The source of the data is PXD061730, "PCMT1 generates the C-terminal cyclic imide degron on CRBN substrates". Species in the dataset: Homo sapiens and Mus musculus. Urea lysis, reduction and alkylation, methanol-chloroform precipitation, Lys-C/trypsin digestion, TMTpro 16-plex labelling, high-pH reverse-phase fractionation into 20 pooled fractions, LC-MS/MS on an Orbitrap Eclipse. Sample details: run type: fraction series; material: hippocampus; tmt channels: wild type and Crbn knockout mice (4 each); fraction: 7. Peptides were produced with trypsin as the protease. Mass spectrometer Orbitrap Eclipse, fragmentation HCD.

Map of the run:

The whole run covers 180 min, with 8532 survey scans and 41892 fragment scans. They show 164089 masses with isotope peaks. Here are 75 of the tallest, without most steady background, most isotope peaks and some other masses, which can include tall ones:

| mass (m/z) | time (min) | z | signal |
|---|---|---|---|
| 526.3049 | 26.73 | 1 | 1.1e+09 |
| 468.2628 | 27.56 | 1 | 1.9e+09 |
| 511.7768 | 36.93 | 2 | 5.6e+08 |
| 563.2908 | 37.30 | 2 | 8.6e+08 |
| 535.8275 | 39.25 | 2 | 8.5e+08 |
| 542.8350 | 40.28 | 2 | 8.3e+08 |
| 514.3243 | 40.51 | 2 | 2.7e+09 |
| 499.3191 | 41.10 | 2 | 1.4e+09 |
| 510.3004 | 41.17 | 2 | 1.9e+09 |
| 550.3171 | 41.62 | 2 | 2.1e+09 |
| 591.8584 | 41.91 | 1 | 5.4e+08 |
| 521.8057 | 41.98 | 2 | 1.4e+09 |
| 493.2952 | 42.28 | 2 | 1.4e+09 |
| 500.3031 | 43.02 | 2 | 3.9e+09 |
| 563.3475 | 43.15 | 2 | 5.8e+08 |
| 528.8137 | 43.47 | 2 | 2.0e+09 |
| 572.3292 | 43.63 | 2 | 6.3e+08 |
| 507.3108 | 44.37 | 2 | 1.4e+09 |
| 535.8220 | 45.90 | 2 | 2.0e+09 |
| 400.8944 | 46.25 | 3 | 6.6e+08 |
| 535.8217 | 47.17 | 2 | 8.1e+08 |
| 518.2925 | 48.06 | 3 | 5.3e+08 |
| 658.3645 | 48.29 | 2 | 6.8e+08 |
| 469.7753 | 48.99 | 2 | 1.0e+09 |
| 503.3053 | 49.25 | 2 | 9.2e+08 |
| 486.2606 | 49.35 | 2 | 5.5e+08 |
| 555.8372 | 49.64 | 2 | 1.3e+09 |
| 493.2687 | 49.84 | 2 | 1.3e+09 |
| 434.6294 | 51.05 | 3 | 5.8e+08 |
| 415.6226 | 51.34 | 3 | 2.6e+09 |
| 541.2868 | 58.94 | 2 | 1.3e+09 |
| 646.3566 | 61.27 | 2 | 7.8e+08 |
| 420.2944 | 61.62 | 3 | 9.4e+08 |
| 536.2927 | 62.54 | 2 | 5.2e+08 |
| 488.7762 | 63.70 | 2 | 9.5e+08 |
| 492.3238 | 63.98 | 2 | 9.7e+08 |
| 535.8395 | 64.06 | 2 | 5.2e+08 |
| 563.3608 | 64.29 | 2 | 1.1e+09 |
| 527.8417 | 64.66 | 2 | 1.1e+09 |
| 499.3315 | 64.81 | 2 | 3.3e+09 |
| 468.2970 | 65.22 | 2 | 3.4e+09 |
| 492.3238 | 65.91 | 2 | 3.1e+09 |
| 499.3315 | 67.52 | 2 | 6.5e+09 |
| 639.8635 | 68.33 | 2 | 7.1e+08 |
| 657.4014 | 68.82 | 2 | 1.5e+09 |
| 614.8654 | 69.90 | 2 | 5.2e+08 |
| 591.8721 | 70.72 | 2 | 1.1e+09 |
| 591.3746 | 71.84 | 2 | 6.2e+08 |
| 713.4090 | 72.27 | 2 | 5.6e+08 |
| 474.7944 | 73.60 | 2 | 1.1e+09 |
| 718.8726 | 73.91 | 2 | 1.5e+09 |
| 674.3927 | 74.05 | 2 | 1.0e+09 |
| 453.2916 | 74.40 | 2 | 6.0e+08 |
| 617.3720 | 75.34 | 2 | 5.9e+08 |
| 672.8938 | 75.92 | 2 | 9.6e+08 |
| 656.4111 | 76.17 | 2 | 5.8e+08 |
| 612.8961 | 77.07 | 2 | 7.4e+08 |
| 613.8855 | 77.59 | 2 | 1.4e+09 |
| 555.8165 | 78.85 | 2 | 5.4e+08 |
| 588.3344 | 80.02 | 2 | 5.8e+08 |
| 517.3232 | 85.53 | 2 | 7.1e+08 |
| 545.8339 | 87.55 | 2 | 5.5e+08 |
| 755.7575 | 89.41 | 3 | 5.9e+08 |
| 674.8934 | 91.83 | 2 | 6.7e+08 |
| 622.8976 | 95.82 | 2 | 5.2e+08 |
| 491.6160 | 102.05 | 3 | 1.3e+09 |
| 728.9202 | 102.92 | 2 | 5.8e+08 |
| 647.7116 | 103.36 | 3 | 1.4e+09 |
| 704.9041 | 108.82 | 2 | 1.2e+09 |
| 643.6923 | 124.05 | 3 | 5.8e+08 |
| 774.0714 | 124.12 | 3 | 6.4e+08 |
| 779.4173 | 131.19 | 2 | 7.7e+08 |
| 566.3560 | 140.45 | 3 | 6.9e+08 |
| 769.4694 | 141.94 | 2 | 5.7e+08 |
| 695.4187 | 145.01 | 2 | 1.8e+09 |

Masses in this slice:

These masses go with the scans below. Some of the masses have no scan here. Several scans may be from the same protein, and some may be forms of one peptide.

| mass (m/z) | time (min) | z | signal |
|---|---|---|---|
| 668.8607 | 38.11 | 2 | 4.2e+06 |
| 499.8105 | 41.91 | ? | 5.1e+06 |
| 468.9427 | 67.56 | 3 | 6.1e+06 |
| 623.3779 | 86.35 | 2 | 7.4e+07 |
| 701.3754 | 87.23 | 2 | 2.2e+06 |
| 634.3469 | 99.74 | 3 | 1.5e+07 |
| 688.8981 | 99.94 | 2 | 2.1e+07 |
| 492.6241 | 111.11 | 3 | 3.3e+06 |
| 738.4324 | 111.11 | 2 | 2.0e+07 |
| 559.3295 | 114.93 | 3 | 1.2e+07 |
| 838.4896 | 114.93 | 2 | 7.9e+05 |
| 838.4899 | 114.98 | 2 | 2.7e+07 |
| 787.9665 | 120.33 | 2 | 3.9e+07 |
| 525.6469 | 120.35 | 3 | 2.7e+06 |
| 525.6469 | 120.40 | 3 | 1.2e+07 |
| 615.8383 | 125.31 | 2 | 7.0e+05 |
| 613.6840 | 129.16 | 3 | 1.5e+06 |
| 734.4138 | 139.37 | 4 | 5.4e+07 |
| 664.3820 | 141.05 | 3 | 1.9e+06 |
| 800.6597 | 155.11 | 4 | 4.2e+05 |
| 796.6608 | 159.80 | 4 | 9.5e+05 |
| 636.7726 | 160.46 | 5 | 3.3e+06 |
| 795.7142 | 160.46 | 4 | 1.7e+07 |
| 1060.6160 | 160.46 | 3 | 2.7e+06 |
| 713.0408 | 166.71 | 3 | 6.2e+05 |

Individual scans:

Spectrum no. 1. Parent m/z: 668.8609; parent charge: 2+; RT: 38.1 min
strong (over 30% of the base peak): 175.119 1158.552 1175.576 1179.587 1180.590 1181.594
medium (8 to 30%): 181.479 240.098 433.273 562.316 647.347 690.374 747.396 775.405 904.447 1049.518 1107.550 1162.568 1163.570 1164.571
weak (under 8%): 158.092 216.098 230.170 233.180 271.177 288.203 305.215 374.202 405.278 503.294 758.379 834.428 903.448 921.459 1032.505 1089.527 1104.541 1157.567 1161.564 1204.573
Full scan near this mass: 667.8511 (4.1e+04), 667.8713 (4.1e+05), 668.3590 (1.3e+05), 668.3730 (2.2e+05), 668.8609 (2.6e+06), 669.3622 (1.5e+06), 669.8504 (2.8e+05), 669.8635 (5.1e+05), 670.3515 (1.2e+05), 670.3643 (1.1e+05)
First choice: [+304.2071]-QEQGSSQIR
Reliability: confident, 99%
Source protein: Ral GTPase-activating protein subunit beta (Ralgapb, Q8BQZ4)
Assignments: y1 175.119; y2 288.203; y4 503.294; y6 647.347; y7 775.405; y8 904.447; b1 433.273; b2 562.316; b3 690.374; b4 747.396; b5 834.428; b6 921.459; b7 1049.518; y1-NH3 158.092; y2-NH3 271.177; y7-NH3 758.379; b6-H2O 903.448; a1 405.278; intact tag 305.215

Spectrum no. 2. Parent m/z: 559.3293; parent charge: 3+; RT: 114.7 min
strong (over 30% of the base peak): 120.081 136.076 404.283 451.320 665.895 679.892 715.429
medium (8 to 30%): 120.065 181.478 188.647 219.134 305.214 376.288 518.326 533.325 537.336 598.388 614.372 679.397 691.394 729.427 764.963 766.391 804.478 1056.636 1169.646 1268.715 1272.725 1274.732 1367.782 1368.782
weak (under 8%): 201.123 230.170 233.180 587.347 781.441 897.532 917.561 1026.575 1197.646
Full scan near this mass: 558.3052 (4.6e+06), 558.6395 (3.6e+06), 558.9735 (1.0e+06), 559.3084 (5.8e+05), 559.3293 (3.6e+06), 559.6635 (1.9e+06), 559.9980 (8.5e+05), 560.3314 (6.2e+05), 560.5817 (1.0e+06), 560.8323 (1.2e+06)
First choice: [+304.2071]-VETGILRPGMVVT
Reliability: confident, 99%
Source protein: Elongation factor 1-alpha 2 (Eef1a2, P62631)
Assignments: y1 120.065; y2 219.134; b1 404.283; b2 533.325; b4 691.394; b5 804.478; b6 917.561; b7^2 537.336; b9^2 614.372; b10^2 679.892; b11^2 729.427; y2-H2O 201.123; b7-NH3 1056.636; a1 376.288; intact tag 305.214

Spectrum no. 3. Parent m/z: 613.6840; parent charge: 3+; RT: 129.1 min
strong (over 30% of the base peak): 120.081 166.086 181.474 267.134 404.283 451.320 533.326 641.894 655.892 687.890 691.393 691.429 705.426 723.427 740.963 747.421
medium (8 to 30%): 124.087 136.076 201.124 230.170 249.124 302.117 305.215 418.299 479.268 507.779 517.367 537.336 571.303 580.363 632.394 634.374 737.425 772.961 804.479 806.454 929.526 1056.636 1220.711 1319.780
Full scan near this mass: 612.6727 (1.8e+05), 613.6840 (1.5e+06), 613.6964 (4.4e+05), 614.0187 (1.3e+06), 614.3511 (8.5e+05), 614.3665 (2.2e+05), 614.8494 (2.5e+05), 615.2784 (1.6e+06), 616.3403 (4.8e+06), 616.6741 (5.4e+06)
Compared with scan 2, the neutral mass is about 163.06 Da heavier. Shared peaks include that scan's b1, b2, b4, b5 and b7^2.
First choice: [+304.2071]-VETGILRP[+15.9949]GMVVTF
Reliability: possible, 55%
Next best: [+304.2071]-VETGILRPGM[+15.9949]VVTF [possible, 45%]
Localization is not certain.
Source protein: Elongation factor 1-alpha 2 (Eef1a2, P62631)
Assignments under the best match: y1 166.086; y2 267.134; b1 404.283; b2 533.326; b3 634.374; b4 691.393; b5 804.479; b7^2 537.336; b10^2 687.890; b11^2 737.425; y2-H2O 249.124; b7-NH3 1056.636; P[+15.9949]GM internal 302.117; immonium F 120.081; intact tag 305.215

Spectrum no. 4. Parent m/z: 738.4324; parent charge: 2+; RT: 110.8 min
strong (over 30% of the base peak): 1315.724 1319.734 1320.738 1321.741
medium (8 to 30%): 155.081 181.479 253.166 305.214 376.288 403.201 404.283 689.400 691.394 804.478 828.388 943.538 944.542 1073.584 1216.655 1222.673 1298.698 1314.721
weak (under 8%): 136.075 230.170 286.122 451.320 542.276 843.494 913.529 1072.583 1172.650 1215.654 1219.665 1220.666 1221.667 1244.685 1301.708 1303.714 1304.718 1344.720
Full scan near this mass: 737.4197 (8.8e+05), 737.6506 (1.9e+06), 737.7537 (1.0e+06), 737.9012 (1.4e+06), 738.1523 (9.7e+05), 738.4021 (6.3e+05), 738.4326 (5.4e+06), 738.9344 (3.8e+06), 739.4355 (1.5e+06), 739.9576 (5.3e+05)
Compared with scan 2, the neutral mass is about 200.12 Da lighter. Shared peaks include that scan's b1, b4 and b5.
First choice: [+304.2071]-VETGILRPGMV
Reliability: confident, 99%
Source protein: Elongation factor 1-alpha 2 (Eef1a2, P62631)
Assignments: y4 403.201; y9 943.538; y10 1072.583; b1 404.283; b4 691.394; b5 804.478; y5-NH3 542.276; a1 376.288; intact tag 305.214

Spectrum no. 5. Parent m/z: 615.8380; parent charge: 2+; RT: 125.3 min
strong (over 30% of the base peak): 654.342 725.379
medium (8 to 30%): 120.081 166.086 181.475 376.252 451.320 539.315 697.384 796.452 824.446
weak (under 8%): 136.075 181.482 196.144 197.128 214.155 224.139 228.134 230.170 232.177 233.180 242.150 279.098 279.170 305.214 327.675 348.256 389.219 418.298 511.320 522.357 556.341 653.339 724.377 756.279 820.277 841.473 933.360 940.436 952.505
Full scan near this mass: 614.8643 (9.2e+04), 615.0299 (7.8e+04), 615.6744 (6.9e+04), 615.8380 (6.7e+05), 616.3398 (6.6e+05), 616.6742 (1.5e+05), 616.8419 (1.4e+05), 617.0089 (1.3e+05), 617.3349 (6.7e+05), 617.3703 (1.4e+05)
First choice: [+304.2071]-AYDAVQLF
Reliability: confident, 99%
Source protein: Guanine nucleotide-binding protein G(z) subunit alpha (Gnaz, O70443)
Assignments: y1 166.086; y2 279.170; b1 376.252; b2 539.315; b3 654.342; b4 725.379; b5 824.446; b6 952.505; y3-H2O 389.219; a1 348.256; a2 511.320; a4 697.384; a5 796.452; QL-CO internal 214.155; VQ internal 228.134; QL internal 242.150; YD internal 279.098; immonium F 120.081; immonium Y 136.075; intact tag 305.214

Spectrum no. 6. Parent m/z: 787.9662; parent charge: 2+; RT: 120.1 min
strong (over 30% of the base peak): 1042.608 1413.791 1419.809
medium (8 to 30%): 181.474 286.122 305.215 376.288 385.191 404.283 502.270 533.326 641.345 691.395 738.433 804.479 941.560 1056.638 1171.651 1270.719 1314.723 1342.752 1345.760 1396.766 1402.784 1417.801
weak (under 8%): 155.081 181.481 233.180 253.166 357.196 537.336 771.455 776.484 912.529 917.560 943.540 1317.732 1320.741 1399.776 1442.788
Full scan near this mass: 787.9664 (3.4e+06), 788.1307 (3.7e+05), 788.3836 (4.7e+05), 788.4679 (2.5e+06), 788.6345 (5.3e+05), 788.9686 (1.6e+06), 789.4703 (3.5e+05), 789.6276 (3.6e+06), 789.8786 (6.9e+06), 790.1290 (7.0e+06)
Against scan 4, this peptide measures about 99.07 Da heavier. Shared peaks include that scan's b1, b4 and b5. Shifted by that mass: that scan's y4 to 502.270 (y5 here), y9 to 1042.608 (y10 here), y10 to 1171.651 (y11 here).
First choice: [+304.2071]-VETGILRPGMVV
Reliability: confident, 99%
Source protein: Elongation factor 1-alpha 2 (Eef1a2, P62631)
Assignments: y5 502.270; y7 771.455; y9 941.560; y10 1042.608; y11 1171.651; b1 404.283; b2 533.326; b4 691.395; b5 804.479; b6 917.560; b7^2 537.336; y6-NH3 641.345; b7-NH3 1056.638; a1 376.288; a5 776.484; PGM internal 286.122; PGMV internal 385.191; intact tag 305.215

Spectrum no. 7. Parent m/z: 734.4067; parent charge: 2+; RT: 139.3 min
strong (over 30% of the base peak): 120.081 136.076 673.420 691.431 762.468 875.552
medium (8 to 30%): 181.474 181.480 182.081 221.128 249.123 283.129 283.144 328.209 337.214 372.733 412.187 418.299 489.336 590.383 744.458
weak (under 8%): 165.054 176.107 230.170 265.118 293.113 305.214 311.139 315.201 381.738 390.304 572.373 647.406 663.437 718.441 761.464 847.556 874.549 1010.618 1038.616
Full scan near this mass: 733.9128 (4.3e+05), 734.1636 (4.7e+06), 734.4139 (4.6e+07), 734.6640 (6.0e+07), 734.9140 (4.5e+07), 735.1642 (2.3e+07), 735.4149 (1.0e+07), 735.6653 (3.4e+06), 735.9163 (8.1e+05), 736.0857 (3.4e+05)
First choice: [+304.2071]-LATTALYFTY
Reliability: confident, 99%
Source protein: Heme oxygenase 2 (Hmox2, O70252)
Assignments: y1 182.081; y2 283.129; b1 418.299; b2 489.336; b3 590.383; b4 691.431; b5 762.468; b6 875.552; b7 1038.616; y2-H2O 265.118; y3-H2O 412.187; b3-H2O 572.373; b4-H2O 673.420; b5-H2O 744.458; a1 390.304; a4 663.437; a6 847.556; a7 1010.618; FT-CO internal 221.128; FT internal 249.123; YF-CO internal 283.144; YF internal 311.139; immonium F 120.081; immonium Y 136.076; intact tag 305.214

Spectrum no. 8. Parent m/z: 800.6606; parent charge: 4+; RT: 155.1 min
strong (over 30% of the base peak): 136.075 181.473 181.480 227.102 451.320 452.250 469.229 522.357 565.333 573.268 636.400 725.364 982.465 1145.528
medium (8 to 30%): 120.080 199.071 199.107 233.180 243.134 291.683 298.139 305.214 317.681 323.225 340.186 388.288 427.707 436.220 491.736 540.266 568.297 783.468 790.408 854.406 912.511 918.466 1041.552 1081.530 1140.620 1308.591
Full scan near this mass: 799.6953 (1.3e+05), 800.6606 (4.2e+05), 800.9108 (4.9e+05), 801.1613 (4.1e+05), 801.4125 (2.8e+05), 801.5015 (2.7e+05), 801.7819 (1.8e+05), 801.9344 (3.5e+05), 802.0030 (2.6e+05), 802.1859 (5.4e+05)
First choice: [+304.2071]-M[+15.9949]LC[+57.0215]EQYYLVAPELEVEEFNAK[+304.2071]
Reliability: confident, 99%
Source protein: [Pyruvate dehydrogenase (acetyl-transferring)] kinase isozyme 3, mitochondrial (Pdk3, Q922H2)
Assignments: y1 451.320; y2 522.357; y3 636.400; y4 783.468; y5 912.511; y6 1041.552; y7 1140.620; b1 452.250; b2 565.333; b3 725.364; b4 854.406; b5 982.465; b6 1145.528; b7 1308.591; b4-CH4SO 790.408; b5-CH4SO 918.466; b6-CH4SO 1081.530; PE-CO internal 199.107; PE internal 227.102; EL internal 243.134; APE internal 298.139; PEL internal 340.186; PELE internal 469.229; PELEV internal 568.297; immonium F 120.080; immonium Y 136.075; intact tag 305.214

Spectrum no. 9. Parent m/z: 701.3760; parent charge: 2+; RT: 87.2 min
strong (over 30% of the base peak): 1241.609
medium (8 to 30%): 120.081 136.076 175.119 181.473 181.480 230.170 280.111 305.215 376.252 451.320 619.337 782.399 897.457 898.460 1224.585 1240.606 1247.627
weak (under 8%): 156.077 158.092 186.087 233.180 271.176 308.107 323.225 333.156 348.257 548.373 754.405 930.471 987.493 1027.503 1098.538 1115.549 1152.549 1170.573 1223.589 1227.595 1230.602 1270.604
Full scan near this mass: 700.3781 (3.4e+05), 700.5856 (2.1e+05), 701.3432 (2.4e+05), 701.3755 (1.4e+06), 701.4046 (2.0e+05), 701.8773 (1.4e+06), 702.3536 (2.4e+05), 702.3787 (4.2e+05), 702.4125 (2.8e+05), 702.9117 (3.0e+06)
First choice: [+304.2071]-AEGGYFGQIR
Reliability: confident, 99%
Source protein: THO complex subunit 2 (Thoc2, B1AZI6)
Assignments: y1 175.119; y8 897.457; b1 376.252; b4 619.337; b5 782.399; y1-NH3 158.092; y2-NH3 271.176; a1 348.257; a5 754.405; FGQ internal 333.156; immonium F 120.081; immonium Y 136.076; intact tag 305.215

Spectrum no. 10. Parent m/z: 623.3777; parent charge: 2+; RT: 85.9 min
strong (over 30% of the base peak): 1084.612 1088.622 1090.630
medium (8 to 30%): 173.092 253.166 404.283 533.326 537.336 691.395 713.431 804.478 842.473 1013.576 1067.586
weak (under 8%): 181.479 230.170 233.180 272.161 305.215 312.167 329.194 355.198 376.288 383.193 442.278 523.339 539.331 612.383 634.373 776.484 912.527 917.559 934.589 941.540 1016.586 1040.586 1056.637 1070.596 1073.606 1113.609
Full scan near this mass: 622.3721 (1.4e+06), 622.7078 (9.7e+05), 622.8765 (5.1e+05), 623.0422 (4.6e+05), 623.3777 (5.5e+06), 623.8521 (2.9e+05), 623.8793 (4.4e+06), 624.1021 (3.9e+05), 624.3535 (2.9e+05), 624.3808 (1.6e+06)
Relative to scan 4, the neutral mass is about 230.11 Da lighter. Shared peaks include scan 4's b1, b4 and b5. Shifted by that mass: that scan's y4 to 173.092 (y2 here), y9 to 713.431 (y7 here), y10 to 842.473 (y8 here).
First choice: [+304.2071]-VETGILRPG
Reliability: confident, 99%
Source protein: Elongation factor 1-alpha 2 (Eef1a2, P62631)
Assignments: y2 173.092; y3 329.194; y4 442.278; y6 612.383; y7 713.431; y8 842.473; b1 404.283; b2 533.326; b3 634.373; b4 691.395; b5 804.478; b6 917.559; b7^2 537.336; y3-NH3 312.167; b7-NH3 1056.637; a1 376.288; a5 776.484; TGI internal 272.161; intact tag 305.215

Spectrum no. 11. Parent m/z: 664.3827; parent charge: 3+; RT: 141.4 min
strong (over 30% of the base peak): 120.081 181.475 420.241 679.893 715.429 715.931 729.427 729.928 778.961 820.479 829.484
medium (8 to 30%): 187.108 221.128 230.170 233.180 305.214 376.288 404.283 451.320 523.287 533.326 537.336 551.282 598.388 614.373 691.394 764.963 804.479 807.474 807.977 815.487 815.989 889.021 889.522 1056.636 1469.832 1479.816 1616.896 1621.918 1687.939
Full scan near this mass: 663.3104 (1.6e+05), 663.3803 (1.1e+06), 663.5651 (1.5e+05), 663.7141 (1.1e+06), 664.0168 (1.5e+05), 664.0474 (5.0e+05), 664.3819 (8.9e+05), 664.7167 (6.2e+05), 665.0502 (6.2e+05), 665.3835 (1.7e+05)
Against scan 2, this peptide measures about 315.16 Da heavier. Recurring here: scan 2's b1, b2, b4, b5, b7^2, b9^2, b10^2 and b11^2.
First choice: [+304.2071]-VETGILRPGMVVTFAP
Reliability: confident, 99%
Source protein: Elongation factor 1-alpha 2 (Eef1a2, P62631)
Assignments: y2 187.108; b1 404.283; b2 533.326; b4 691.394; b5 804.479; b7^2 537.336; b9^2 614.373; b10^2 679.893; b11^2 729.427; b12^2 778.961; b13^2 829.484; b7-NH3 1056.636; b13-H2O^2 820.479; a1 376.288; immonium F 120.081; intact tag 305.214; b11^2 iso1 729.928

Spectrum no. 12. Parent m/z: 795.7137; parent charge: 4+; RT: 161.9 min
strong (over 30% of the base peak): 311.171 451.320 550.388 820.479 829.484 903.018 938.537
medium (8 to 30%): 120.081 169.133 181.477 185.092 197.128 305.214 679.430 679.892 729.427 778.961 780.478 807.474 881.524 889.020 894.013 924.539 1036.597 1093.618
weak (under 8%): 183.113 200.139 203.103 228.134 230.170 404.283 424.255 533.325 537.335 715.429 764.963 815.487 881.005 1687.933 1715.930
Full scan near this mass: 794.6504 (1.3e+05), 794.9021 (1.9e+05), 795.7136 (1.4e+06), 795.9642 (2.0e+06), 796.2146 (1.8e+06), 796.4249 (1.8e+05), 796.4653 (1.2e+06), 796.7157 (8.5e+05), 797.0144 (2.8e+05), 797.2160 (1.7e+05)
Compared with scan 11, this peptide measures about 1188.70 Da heavier. Shared peaks include that scan's b1, b2, b7^2, b10^2, b11^2, b12^2 and b13^2.
First choice: [+304.2071]-VETGILRPGMVVTFAPVNITTEVK[+304.2071]
Reliability: confident, 99%
Source protein: Elongation factor 1-alpha 2 (Eef1a2, P62631)
Assignments: y1 451.320; y2 550.388; y3 679.430; y4 780.478; y5 881.524; b1 404.283; b2 533.325; b7^2 537.335; b10^2 679.892; b11^2 729.427; b12^2 778.961; b13^2 829.484; b14^2 903.018; b15^2 938.537; b17^2 1036.597; b18^2 1093.618; b13-H2O^2 820.479; b14-H2O^2 894.013; PV-CO internal 169.133; TT-H2O internal 185.092; PV internal 197.128; NI-CO internal 200.139; TT internal 203.103; NI internal 228.134; PVN internal 311.171; PVNI internal 424.255; immonium F 120.081; intact tag 305.214

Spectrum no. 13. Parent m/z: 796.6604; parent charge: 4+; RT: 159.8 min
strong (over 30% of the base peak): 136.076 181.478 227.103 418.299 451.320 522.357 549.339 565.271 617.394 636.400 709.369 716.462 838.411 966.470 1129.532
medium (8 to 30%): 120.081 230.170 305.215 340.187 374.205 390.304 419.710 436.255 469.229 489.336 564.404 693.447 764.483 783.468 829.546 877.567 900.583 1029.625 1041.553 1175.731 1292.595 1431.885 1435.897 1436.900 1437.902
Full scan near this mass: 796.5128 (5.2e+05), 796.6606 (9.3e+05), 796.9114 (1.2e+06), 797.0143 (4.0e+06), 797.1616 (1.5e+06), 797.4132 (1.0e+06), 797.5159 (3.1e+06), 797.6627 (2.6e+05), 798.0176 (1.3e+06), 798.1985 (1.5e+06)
Relative to scan 8, this peptide measures about 16.00 Da lighter. Shared peaks include scan 8's y1, y2, y3, y4 and y6. Moved by the same mass: scan 8's b1 to 436.255, b2 to 549.339, b3 to 709.369, b4 to 838.411, b5 to 966.470.
First choice: [+304.2071]-MLC[+57.0215]EQYYLVAPELEVEEFNAK[+304.2071]
Reliability: confident, 99%
Source protein: [Pyruvate dehydrogenase (acetyl-transferring)] kinase isozyme 3, mitochondrial (Pdk3, Q922H2)
Assignments: y1 451.320; y2 522.357; y3 636.400; y4 783.468; y6 1041.553; b1 436.255; b2 549.339; b3 709.369; b4 838.411; b5 966.470; b6 1129.532; b7 1292.595; PE internal 227.103; PEL internal 340.187; PELE internal 469.229; immonium F 120.081; immonium Y 136.076; intact tag 305.215

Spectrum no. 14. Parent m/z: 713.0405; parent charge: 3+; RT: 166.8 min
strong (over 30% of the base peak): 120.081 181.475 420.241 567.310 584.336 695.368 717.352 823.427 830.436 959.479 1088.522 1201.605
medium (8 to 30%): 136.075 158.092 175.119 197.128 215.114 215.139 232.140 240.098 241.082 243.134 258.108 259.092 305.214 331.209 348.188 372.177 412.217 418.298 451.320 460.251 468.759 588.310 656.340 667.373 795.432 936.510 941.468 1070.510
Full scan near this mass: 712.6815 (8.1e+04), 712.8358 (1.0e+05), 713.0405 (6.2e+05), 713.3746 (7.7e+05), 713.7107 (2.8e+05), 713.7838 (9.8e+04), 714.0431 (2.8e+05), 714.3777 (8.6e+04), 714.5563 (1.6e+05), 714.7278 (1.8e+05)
First choice: [+304.2071]-DFQQLLEELEQEVGR
Reliability: confident, 99%
Source protein: 2-oxoglutarate and iron-dependent oxygenase domain-containing protein 2 (Ogfod2, Q9CQ04)
Assignments: y1 175.119; y2 232.140; y3 331.209; y4 460.251; y5 588.310; y6 717.352; y7 830.436; y8 959.479; y9 1088.522; y10 1201.605; b1 420.241; b2 567.310; b3 695.368; b4 823.427; b5 936.510; y1-NH3 158.092; y2-NH3 215.114; y8-H2O 941.468; y9-H2O 1070.510; a3 667.373; a4 795.432; LE-CO internal 215.139; EQ-H2O internal 240.098; EE-H2O internal 241.082; LE internal 243.134; EQ internal 258.108; EE internal 259.092; LEE internal 372.177; immonium F 120.081; intact tag 305.214

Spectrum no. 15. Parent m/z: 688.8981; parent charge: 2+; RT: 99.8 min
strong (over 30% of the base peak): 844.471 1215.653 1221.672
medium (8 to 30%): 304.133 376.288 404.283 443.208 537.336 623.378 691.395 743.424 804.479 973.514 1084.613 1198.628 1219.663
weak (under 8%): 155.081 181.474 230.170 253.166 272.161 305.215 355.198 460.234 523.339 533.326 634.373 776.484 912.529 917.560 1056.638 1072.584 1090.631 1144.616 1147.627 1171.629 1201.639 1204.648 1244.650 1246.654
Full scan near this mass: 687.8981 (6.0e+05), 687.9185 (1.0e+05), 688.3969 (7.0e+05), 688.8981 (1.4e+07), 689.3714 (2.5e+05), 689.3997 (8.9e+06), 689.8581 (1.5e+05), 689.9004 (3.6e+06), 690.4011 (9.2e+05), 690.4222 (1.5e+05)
Compared with scan 4, this peptide measures about 99.07 Da lighter. Shared peaks include that scan's b1, b4 and b5. Moved by the same mass: scan 4's y4 to 304.133 (y3 here), y9 to 844.471 (y8 here), y10 to 973.514 (y9 here).
First choice: [+304.2071]-VETGILRPGM
Reliability: confident, 99%
Source protein: Elongation factor 1-alpha 2 (Eef1a2, P62631)
Assignments: y3 304.133; y4 460.234; y7 743.424; y8 844.471; y9 973.514; b1 404.283; b2 533.326; b3 634.373; b4 691.395; b5 804.479; b6 917.560; b7^2 537.336; y4-NH3 443.208; b7-NH3 1056.638; a1 376.288; a5 776.484; TGI internal 272.161; intact tag 305.215

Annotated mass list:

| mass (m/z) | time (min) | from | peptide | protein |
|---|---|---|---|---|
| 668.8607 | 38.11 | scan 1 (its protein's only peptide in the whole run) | [+304.2071]-QEQGSSQIR | Ralgapb (rests on one peptide) |
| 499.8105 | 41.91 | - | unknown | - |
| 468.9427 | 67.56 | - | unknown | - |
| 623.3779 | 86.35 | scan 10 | [+304.2071]-VETGILRPG | Eef1a2 |
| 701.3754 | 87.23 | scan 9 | [+304.2071]-AEGGYFGQIR | Thoc2 |
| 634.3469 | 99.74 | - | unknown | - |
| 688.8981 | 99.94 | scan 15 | [+304.2071]-VETGILRPGM | Eef1a2 |
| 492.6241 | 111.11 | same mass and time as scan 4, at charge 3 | [+304.2071]-VETGILRPGMV | Eef1a2 |
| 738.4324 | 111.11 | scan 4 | [+304.2071]-VETGILRPGMV | Eef1a2 |
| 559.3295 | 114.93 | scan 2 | [+304.2071]-VETGILRPGMVVT | Eef1a2 |
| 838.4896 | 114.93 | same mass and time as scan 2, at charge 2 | [+304.2071]-VETGILRPGMVVT | Eef1a2 |
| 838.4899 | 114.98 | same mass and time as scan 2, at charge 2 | [+304.2071]-VETGILRPGMVVT | Eef1a2 |
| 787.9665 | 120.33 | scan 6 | [+304.2071]-VETGILRPGMVV | Eef1a2 |
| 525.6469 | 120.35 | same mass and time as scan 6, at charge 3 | [+304.2071]-VETGILRPGMVV | Eef1a2 |
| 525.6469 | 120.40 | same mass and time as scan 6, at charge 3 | [+304.2071]-VETGILRPGMVV | Eef1a2 |
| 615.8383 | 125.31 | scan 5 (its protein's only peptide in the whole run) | [+304.2071]-AYDAVQLF | Gnaz (rests on one peptide) |
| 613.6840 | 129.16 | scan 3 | [+304.2071]-VETGILRP[+15.9949]GMVVTF (site uncertain) | Eef1a2 |
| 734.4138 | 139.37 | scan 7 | [+304.2071]-LATTALYFTY | Hmox2 |
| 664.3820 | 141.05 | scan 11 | [+304.2071]-VETGILRPGMVVTFAP | Eef1a2 |
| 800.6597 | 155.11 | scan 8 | [+304.2071]-M[+15.9949]LC[+57.0215]EQYYLVAPELEVEEFNAK[+304.2071] | Pdk3 |
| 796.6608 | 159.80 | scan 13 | [+304.2071]-MLC[+57.0215]EQYYLVAPELEVEEFNAK[+304.2071] | Pdk3 |
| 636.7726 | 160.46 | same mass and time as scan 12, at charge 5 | [+304.2071]-VETGILRPGMVVTFAPVNITTEVK[+304.2071] | Eef1a2 |
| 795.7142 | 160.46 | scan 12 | [+304.2071]-VETGILRPGMVVTFAPVNITTEVK[+304.2071] | Eef1a2 |
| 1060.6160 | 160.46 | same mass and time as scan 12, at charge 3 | [+304.2071]-VETGILRPGMVVTFAPVNITTEVK[+304.2071] | Eef1a2 |
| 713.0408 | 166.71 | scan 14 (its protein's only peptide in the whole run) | [+304.2071]-DFQQLLEELEQEVGR | Ogfod2 (rests on one peptide) |

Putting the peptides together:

- Scans 2, 3, 4, 6, 10, 11, 12 and 15: 8 peptides of Elongation factor 1-alpha 2 (Eef1a2, P62631). These scans cover residues 267-290 of its 463 residues.